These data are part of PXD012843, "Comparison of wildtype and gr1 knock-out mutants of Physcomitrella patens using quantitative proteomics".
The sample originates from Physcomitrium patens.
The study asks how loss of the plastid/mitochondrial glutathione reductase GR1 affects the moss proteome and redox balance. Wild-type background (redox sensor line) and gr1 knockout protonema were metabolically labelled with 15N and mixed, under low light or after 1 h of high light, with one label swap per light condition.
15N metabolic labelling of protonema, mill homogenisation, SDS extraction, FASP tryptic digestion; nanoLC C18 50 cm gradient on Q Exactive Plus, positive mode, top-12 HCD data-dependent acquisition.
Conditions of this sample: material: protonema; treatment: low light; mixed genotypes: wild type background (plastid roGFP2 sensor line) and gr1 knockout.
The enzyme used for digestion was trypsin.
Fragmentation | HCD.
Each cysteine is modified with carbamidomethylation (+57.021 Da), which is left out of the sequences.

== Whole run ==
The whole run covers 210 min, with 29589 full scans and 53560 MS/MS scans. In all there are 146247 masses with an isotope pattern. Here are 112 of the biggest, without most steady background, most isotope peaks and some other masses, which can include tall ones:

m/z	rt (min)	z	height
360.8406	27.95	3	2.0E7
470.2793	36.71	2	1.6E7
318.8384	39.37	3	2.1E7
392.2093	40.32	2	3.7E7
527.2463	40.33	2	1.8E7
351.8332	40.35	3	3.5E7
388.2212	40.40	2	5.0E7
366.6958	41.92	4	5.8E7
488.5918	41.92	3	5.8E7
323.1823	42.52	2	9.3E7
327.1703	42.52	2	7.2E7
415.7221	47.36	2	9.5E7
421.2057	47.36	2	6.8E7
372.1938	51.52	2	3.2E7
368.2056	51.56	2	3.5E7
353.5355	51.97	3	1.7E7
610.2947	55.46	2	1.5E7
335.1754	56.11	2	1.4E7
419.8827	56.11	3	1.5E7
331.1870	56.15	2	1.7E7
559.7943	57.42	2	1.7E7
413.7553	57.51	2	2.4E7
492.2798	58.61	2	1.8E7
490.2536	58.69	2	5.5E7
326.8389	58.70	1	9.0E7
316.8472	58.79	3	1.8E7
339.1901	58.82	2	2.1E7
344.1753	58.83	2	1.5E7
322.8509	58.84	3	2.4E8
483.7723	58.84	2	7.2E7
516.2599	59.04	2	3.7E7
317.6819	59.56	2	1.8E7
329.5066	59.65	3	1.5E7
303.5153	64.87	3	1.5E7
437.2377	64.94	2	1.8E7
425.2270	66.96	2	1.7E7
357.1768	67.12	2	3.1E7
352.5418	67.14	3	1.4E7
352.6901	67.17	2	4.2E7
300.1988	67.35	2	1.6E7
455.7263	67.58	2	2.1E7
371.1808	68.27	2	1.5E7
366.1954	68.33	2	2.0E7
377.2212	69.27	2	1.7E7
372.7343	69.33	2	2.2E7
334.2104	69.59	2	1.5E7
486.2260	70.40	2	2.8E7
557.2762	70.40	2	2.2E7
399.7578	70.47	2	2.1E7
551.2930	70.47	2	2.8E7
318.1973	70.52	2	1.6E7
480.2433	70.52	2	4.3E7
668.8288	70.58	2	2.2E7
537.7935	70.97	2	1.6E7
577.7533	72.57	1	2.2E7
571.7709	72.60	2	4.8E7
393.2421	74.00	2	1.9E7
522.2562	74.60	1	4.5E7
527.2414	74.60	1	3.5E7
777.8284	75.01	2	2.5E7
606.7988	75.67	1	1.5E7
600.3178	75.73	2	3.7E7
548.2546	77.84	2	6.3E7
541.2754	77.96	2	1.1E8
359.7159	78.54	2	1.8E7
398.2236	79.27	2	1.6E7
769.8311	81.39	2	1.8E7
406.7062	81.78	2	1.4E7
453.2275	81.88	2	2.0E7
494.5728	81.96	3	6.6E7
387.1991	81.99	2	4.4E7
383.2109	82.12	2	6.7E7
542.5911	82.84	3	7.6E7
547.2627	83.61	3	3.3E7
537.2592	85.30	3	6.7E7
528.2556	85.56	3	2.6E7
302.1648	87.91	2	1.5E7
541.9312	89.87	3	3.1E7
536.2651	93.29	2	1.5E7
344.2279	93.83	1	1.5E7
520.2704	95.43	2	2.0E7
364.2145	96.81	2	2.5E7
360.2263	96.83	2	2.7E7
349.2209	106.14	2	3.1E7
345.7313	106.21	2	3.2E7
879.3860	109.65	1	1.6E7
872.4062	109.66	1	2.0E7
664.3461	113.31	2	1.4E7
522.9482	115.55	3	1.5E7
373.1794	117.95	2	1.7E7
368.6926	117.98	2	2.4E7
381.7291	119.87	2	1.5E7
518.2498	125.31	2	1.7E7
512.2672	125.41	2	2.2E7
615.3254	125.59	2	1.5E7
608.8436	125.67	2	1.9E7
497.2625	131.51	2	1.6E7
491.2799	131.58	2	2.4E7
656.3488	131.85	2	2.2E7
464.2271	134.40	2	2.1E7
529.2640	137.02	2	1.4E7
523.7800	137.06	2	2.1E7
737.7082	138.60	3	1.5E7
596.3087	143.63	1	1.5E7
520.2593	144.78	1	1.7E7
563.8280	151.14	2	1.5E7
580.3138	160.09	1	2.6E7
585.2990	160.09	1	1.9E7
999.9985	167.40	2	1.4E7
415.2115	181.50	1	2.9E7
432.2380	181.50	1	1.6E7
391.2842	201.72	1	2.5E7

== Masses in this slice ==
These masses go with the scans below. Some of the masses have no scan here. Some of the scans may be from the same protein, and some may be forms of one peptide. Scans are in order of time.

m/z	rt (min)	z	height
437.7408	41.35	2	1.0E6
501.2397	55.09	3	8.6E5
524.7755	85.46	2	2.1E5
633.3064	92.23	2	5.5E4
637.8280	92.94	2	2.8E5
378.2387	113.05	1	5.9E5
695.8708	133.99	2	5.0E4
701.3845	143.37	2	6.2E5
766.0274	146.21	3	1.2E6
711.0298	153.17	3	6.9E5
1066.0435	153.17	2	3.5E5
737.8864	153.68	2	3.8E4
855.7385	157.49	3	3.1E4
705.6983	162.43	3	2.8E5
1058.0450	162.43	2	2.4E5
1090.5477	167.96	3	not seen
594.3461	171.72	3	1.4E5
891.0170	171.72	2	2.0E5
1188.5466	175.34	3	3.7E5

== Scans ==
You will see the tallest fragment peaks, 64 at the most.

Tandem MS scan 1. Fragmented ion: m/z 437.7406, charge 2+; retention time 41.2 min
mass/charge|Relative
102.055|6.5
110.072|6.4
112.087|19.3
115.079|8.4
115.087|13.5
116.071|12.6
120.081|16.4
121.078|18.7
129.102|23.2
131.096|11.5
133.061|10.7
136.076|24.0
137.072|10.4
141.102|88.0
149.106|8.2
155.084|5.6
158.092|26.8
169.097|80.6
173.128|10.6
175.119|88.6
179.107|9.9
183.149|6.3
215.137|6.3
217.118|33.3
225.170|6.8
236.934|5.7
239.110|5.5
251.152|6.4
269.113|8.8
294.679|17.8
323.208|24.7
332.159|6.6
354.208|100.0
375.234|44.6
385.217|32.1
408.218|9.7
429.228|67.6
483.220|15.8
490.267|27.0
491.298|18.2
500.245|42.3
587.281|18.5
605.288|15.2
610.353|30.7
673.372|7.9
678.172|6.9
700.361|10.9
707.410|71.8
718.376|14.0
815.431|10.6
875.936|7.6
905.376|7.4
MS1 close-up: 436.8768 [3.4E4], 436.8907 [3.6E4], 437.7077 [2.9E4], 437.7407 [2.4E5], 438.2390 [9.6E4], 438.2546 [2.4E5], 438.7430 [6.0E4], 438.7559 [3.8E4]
ID: RLDDSLR, probability 0.99
Source protein: 3-oxoacyl-[acyl-carrier-protein] synthase I, chloroplastic (LOC112290697, A0A2K1JLB3)
Explained peaks:
  175.119 y1
  375.234 y3
  490.267 y4
  605.288 y5
  718.376 y6
  385.217 b3
  500.245 b4
  587.281 b5
  700.361 b6
  158.092 y1-NH3
  483.220 b4-NH3
  429.228 precursor-NH3++
  112.087 imm R-NH3

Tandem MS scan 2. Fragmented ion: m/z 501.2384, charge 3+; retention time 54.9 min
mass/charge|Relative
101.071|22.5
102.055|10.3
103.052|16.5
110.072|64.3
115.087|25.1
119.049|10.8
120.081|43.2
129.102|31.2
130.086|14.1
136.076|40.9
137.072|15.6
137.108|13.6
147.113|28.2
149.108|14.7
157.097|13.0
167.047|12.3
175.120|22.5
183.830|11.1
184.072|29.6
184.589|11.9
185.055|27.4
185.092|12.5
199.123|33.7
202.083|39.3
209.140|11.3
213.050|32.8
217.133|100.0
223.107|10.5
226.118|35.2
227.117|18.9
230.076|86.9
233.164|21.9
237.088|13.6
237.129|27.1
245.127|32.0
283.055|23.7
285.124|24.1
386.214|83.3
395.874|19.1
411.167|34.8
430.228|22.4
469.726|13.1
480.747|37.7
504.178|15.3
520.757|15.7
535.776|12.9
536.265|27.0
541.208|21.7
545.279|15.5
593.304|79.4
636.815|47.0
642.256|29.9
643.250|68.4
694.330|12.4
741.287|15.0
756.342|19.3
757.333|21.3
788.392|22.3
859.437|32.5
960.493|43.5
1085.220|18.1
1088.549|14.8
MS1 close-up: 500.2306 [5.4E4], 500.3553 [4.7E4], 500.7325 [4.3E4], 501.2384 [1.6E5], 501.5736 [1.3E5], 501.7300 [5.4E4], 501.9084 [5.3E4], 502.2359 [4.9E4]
ID: NDSPQTASRPWDK, probability 0.99
Source protein: 3-oxoacyl-[acyl-carrier-protein] synthase I, chloroplastic (LOC112290697, A0A2K1JLB3)
Explained peaks:
  147.113 y1
  545.279 y4
  788.392 y6
  859.437 y7
  430.228 y7++
  960.493 y8
  480.747 y8++
  1088.549 y9
  593.304 y10++
  395.874 y10+++
  636.815 y11++
  694.330 y12++
  230.076 b2
  129.102 y1-H2O
  130.086 y1-NH3
  535.776 y9-H2O++
  536.265 y9-NH3++
  213.050 b2-NH3
  202.083 a2
  101.071 imm Q

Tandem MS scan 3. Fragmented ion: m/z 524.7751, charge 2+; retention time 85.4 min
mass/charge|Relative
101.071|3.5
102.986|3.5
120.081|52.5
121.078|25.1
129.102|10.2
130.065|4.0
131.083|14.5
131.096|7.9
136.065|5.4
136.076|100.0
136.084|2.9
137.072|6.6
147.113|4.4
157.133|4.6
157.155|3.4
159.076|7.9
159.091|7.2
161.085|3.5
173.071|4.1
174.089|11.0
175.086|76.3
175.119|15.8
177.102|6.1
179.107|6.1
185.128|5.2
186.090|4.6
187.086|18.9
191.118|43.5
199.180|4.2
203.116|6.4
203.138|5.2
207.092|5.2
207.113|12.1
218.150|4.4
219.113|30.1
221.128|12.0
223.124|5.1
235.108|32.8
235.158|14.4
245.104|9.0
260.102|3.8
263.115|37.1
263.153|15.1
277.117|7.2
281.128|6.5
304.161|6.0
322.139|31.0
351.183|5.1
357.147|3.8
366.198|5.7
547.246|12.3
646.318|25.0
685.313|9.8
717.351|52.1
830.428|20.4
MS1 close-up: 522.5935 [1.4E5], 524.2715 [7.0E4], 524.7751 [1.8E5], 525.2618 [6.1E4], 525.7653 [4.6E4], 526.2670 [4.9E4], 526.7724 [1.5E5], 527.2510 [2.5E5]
ID: AFIAVNEER, probability 0.99
Source protein: Uncharacterized protein (LOC112287866, A9TQZ0)
Explained peaks:
  175.119 y1
  304.161 y2
  547.246 y4
  646.318 y5
  717.351 y6
  830.428 y7
  219.113 b2
  191.118 a2
  120.081 imm F

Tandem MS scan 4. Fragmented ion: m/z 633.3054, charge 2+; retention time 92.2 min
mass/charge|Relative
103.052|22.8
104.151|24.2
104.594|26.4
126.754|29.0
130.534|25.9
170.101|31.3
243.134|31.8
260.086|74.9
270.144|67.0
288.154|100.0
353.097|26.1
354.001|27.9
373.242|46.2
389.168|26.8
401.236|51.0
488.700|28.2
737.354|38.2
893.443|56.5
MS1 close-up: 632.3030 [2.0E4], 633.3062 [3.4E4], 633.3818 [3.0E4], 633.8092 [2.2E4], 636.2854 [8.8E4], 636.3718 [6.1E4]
ID: SDGLGVSTCIEK, probability 0.90
Source protein: 3-oxoacyl-[acyl-carrier-protein] synthase I, chloroplastic (LOC112290697, A0A2K1JLB3)
Explained peaks:
  737.354 y6
  893.443 y8
  260.086 b3
  270.144 int. VST-H2O
  288.154 int. VST

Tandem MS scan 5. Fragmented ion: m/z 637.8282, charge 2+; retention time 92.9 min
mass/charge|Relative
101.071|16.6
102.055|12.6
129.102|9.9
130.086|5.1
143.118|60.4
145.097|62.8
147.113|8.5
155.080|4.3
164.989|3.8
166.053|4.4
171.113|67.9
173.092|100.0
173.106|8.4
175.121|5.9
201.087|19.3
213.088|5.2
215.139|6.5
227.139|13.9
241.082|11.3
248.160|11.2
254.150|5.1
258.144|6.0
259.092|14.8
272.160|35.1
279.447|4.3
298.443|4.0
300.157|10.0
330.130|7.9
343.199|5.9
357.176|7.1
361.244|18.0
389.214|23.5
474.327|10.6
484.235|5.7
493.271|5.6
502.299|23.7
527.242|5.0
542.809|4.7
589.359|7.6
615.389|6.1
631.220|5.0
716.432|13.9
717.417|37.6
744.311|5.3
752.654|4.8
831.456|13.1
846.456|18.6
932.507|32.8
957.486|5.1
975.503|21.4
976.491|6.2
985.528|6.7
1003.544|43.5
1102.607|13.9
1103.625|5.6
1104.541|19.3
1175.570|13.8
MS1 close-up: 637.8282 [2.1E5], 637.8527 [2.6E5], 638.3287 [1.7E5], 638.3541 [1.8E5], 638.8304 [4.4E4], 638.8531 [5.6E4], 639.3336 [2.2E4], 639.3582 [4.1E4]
ID: VAEEEGADILTK, probability 0.99
Source protein: Uncharacterized protein (LOC112287866, A9TQZ0)
Explained peaks:
  147.113 y1
  248.160 y2
  361.244 y3
  474.327 y4
  589.359 y5
  717.417 y7
  846.456 y8
  975.503 y9
  1104.541 y10
  1175.570 y11
  171.113 b2
  300.157 b3
  129.102 y1-H2O
  130.086 y1-NH3
  957.486 y9-H2O
  143.118 a2
  272.160 a3
  330.130 int. AEE
  357.176 int. GADI
  102.055 imm E
Likely also present: TAVATDTILNQK (2+, m/z 637.85): b2 173.092, b4 343.199, y3 389.214, y4 502.299, y6 716.432, y7 831.456, y8 932.507, y9 1003.544, y10 1102.607

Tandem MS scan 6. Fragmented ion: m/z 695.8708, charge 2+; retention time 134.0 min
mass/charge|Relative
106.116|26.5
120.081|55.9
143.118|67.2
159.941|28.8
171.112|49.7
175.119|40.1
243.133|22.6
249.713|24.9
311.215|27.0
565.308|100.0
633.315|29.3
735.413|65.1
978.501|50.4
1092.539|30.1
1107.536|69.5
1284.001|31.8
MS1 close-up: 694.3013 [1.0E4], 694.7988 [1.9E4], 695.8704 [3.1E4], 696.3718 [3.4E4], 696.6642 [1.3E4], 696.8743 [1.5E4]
ID: GIIENEGIGGLYR, probability 0.99
Source protein: Uncharacterized protein (LOC112287866, A9TQZ0)
Explained peaks:
  175.119 y1
  565.308 y5
  735.413 y7
  978.501 y9
  1107.536 y10
  171.112 b2
  143.118 a2
  243.133 int. IE

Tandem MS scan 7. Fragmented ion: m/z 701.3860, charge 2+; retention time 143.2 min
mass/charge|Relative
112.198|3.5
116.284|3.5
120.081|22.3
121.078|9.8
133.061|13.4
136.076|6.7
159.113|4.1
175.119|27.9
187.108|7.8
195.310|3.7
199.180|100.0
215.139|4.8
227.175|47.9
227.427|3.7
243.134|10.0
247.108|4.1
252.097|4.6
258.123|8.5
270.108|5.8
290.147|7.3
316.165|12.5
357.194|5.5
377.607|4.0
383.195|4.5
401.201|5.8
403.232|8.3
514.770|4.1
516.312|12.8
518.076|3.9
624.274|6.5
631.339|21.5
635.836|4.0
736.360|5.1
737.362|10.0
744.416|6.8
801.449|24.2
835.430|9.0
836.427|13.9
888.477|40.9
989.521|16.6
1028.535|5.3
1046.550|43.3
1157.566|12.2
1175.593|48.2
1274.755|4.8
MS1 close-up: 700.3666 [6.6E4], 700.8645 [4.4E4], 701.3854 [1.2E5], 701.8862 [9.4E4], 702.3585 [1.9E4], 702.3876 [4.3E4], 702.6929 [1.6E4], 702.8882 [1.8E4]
ID: LLEGTSGIDIIDR, probability 0.99
Source protein: 3-oxoacyl-[acyl-carrier-protein] synthase I, chloroplastic (LOC112290697, A0A2K1JLB3)
Explained peaks:
  175.119 y1
  290.147 y2
  403.232 y3
  516.312 y4
  631.339 y5
  744.416 y6
  801.449 y7
  888.477 y8
  989.521 y9
  1046.550 y10
  1175.593 y11
  227.175 b2
  1028.535 y10-H2O
  514.770 y10-H2O++
  1157.566 y11-H2O
  635.836 y12-H2O++
  199.180 a2
  215.139 int. LE-CO
  243.134 int. LE
  401.201 int. LEGT

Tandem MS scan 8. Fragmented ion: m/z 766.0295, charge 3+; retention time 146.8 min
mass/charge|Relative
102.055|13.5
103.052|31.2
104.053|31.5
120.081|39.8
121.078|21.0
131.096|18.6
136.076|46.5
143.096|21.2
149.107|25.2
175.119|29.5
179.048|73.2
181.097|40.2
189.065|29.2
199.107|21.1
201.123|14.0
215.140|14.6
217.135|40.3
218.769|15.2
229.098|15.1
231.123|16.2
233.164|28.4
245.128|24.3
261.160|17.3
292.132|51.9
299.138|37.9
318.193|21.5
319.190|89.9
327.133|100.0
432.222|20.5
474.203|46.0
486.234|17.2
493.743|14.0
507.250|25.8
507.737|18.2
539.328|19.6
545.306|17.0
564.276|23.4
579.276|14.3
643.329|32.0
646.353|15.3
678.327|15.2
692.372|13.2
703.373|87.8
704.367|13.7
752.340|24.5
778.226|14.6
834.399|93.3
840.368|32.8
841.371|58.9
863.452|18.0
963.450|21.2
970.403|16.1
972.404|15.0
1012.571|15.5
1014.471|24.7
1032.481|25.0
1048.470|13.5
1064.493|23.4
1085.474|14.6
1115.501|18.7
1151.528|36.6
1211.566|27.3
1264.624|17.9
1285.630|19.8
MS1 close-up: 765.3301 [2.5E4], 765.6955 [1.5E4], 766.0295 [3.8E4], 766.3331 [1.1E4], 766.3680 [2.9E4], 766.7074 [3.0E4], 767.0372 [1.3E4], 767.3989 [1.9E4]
ID: MPSAVGYQPTLSTEMGTLQER, probability 0.90
Source protein: ATP synthase subunit beta, chloroplastic (atpB, P80658)
Explained peaks:
  175.119 y1
  432.222 y3
  545.306 y4
  646.353 y5
  703.373 y6
  834.399 y7
  963.450 y8
  1064.493 y9
  1151.528 y10
  1264.624 y11
  229.098 b2
  486.234 b5
  1032.481 b10
  1014.471 b10-H2O
  102.055 imm E
  104.053 imm M
  136.076 imm Y

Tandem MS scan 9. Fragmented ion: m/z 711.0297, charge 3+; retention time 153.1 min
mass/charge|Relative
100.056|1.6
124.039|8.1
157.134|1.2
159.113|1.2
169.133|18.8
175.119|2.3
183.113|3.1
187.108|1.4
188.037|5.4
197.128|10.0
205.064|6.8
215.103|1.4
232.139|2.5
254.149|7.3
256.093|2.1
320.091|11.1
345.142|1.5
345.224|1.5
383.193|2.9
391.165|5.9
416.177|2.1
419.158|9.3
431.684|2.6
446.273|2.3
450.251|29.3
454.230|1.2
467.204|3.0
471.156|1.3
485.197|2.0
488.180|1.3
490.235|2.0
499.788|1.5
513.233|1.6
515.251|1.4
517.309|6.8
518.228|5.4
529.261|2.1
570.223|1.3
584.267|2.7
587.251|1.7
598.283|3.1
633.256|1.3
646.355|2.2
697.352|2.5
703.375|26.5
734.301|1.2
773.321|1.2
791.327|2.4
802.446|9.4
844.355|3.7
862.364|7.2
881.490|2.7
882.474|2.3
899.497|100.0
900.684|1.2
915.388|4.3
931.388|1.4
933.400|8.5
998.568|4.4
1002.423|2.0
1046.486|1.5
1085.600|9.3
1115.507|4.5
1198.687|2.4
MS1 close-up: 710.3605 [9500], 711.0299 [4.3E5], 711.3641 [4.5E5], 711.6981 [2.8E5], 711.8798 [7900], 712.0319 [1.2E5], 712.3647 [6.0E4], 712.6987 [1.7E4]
ID: GM[+15.9949]DVVDTGAALSVPVGEATLGR, probability 0.99
Source protein: ATP synthase subunit beta, chloroplastic (atpB, P80658)
Explained peaks:
  175.119 y1
  232.139 y2
  345.224 y3
  446.273 y4
  517.309 y5
  646.355 y6
  703.375 y7
  802.446 y8
  899.497 y9
  450.251 y9++
  998.568 y10
  499.788 y10++
  1085.600 y11
  1198.687 y12
  205.064 b2
  320.091 b3
  419.158 b4
  518.228 b5
  633.256 b6
  734.301 b7
  791.327 b8
  862.364 b9
  933.400 b10
  1046.486 b11
  881.490 y9-H2O
  882.474 y9-NH3
  256.093 b3-CH4SO
  454.230 b5-CH4SO
  773.321 b8-H2O
  844.355 b9-H2O
  915.388 b10-H2O
  1115.507 b12-H2O
  391.165 a4
  490.235 a5
  159.113 int. SV-CO
  169.133 int. VP-CO
  187.108 int. SV
  197.128 int. VP
  215.103 int. DV
  254.149 int. PVG
  345.142 int. DTGA
  383.193 int. PVGE

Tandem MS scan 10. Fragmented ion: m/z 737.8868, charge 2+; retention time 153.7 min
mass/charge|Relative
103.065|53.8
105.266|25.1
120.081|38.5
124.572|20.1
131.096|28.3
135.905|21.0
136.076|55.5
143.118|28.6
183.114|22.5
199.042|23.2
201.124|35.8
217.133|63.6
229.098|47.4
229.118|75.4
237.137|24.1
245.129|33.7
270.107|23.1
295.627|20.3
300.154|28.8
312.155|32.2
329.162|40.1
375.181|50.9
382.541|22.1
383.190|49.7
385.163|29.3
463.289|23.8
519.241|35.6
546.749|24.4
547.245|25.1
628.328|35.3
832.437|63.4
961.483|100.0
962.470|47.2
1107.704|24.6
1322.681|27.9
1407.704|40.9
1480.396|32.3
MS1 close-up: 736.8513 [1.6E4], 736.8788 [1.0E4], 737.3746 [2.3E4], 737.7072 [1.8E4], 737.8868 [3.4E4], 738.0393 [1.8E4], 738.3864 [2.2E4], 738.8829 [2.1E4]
ID: LDATIESLLNEEK, probability 0.90
Source protein: PCI domain-containing protein (LOC112288000, A0A2K1L952)
Explained peaks:
  519.241 y4
  832.437 y7
  961.483 y8
  229.118 b2
  300.154 b3
  383.190 b4-H2O
  201.124 a2

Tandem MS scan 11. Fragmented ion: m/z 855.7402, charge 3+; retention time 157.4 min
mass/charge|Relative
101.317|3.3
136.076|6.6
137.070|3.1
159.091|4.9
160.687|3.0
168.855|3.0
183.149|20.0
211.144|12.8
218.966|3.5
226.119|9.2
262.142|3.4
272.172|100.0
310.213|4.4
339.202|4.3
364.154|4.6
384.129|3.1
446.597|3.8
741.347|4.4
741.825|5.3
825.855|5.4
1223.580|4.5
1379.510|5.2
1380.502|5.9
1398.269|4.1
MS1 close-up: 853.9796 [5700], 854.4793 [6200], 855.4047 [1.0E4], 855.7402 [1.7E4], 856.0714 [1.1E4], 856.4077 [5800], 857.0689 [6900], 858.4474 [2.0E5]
ID: GAPIVAEYLGGAVTCDAYHMTDPR at M+1, probability 0.60
Source protein: 3-oxoacyl-[acyl-carrier-protein] synthase I, chloroplastic (LOC112290697, A0A2K1JLB3), if the peptide is right
Explained peaks:
  272.172 y2
  825.855 y15++
  226.119 b3
  339.202 b4
  183.149 int. PI-CO
  211.144 int. PI
  310.213 int. PIV
  136.076 imm Y

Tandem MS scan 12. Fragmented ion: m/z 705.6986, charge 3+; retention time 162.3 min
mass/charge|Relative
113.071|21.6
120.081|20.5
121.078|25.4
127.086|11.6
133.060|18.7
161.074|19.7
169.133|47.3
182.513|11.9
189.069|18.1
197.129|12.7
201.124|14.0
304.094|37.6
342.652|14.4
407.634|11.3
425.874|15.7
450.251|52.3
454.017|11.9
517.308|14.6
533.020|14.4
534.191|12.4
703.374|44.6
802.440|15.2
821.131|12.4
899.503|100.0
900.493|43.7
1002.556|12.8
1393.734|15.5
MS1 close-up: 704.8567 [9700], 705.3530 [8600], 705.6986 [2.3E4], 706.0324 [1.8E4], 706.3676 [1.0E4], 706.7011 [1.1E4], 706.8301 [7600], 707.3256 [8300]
Relative to scan 9, this peptide measures about 15.99 Da lighter. The peaks in common include that scan's y5, y7, y8, y9 and y9++. Moved by the same mass: that scan's b2 to 189.069, b3 to 304.094.
ID: GMDVVDTGAALSVPVGEATLGR, probability 0.90
Source protein: ATP synthase subunit beta, chloroplastic (atpB, P80658)
Explained peaks:
  517.308 y5
  703.374 y7
  802.440 y8
  899.503 y9
  450.251 y9++
  189.069 b2
  304.094 b3
  161.074 a2
  169.133 int. VP-CO
  197.129 int. VP
  201.124 int. LS

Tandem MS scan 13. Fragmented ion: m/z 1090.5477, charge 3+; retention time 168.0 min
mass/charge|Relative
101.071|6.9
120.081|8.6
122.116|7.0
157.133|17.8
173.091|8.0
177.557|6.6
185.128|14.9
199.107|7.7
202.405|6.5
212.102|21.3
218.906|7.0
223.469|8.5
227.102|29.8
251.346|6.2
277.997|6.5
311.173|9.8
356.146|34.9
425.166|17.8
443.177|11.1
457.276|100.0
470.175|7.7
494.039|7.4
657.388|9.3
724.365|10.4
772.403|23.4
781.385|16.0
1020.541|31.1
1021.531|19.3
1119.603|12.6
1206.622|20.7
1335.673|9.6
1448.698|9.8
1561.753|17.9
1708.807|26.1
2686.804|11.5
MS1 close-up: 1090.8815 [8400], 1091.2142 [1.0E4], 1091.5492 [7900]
ID: AIETGWLHPSINQFNPEESVTFDTVPNVK, probability 0.90
Source protein: 3-oxoacyl-[acyl-carrier-protein] synthase I, chloroplastic (LOC112290697, A0A2K1JLB3) (or a close relative)
Explained peaks:
  457.276 y4
  657.388 y6
  772.403 y7
  1020.541 y9
  1119.603 y10
  1206.622 y11
  1335.673 y12
  1561.753 y14
  781.385 y14++
  185.128 b2
  724.365 b13++
  1708.807 b15
  157.133 a2
  199.107 int. PE-CO
  212.102 int. NP
  227.102 int. PE
  356.146 int. PEE
  443.177 int. PEES
  101.071 imm Q
  120.081 imm F

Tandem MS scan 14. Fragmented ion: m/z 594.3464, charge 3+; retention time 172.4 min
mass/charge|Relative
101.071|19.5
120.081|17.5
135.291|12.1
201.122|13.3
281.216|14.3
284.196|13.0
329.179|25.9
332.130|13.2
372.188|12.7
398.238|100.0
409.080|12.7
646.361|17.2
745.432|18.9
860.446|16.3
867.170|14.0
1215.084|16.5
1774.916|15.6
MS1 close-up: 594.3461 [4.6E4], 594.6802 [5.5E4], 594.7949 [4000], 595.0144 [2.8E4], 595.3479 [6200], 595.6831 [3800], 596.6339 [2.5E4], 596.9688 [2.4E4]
ID: ISQIIGPVLDVTFPPGK, probability 0.90
Source protein: ATP synthase subunit beta, chloroplastic (atpB, P80658)
Explained peaks:
  398.238 y4
  646.361 y6
  745.432 y7
  860.446 y8
  201.122 b2
  329.179 b3
  284.196 int. IIG
  101.071 imm Q
  120.081 imm F

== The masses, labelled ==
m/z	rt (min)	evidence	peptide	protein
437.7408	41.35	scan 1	RLDDSLR	3-oxoacyl-[acyl-carrier-protein] synthase I, chloroplastic (A0A2K1JLB3)
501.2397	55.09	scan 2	NDSPQTASRPWDK	3-oxoacyl-[acyl-carrier-protein] synthase I, chloroplastic (A0A2K1JLB3)
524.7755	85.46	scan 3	AFIAVNEER	Uncharacterized protein (A9TQZ0)
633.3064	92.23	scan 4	SDGLGVSTCIEK	3-oxoacyl-[acyl-carrier-protein] synthase I, chloroplastic (A0A2K1JLB3)
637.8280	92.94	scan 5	VAEEEGADILTK	Uncharacterized protein (A9TQZ0)
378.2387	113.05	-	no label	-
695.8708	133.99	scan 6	GIIENEGIGGLYR	Uncharacterized protein (A9TQZ0)
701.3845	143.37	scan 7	LLEGTSGIDIIDR	3-oxoacyl-[acyl-carrier-protein] synthase I, chloroplastic (A0A2K1JLB3)
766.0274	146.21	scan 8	MPSAVGYQPTLSTEMGTLQER	atpB
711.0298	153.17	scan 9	GM[+15.9949]DVVDTGAALSVPVGEATLGR	atpB
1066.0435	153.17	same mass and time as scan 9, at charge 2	GM[+15.9949]DVVDTGAALSVPVGEATLGR	atpB
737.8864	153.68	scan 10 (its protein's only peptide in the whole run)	LDATIESLLNEEK	PCI domain-containing protein (A0A2K1L952) (rests on one peptide)
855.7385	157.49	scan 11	GAPIVAEYLGGAVTCDAYHMTDPR at M+1 (uncertain)	3-oxoacyl-[acyl-carrier-protein] synthase I, chloroplastic (A0A2K1JLB3), if the peptide is right
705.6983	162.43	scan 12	GMDVVDTGAALSVPVGEATLGR	atpB
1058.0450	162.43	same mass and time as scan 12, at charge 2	GMDVVDTGAALSVPVGEATLGR	atpB
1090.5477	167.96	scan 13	AIETGWLHPSINQFNPEESVTFDTVPNVK	3-oxoacyl-[acyl-carrier-protein] synthase I, chloroplastic (A0A2K1JLB3) (or a close relative)
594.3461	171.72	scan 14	ISQIIGPVLDVTFPPGK	atpB
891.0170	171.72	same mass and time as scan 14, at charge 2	ISQIIGPVLDVTFPPGK	atpB
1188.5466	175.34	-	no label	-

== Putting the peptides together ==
- Scans 1, 2, 4, 7 and 13: 5 peptides of 3-oxoacyl-[acyl-carrier-protein] synthase I, chloroplastic (LOC112290697, A0A2K1JLB3). These scans cover residues 83-95, 125-131, 271-283, 333-344 and 414-442 of its 471 residues. 1 of the peptides could also come from a close relative. Scan 11 may belong here too.
- Scans 3, 5 and 6: 3 peptides of Uncharacterized protein (LOC112287866, A9TQZ0). These scans cover residues 190-201, 395-407 and 433-441 of its 451 residues.
- Scans 8, 9, 12 and 14: 3 peptides of ATP synthase subunit beta, chloroplastic (atpB, P80658). These scans cover residues 23-39, 88-109 and 292-312 of its 494 residues.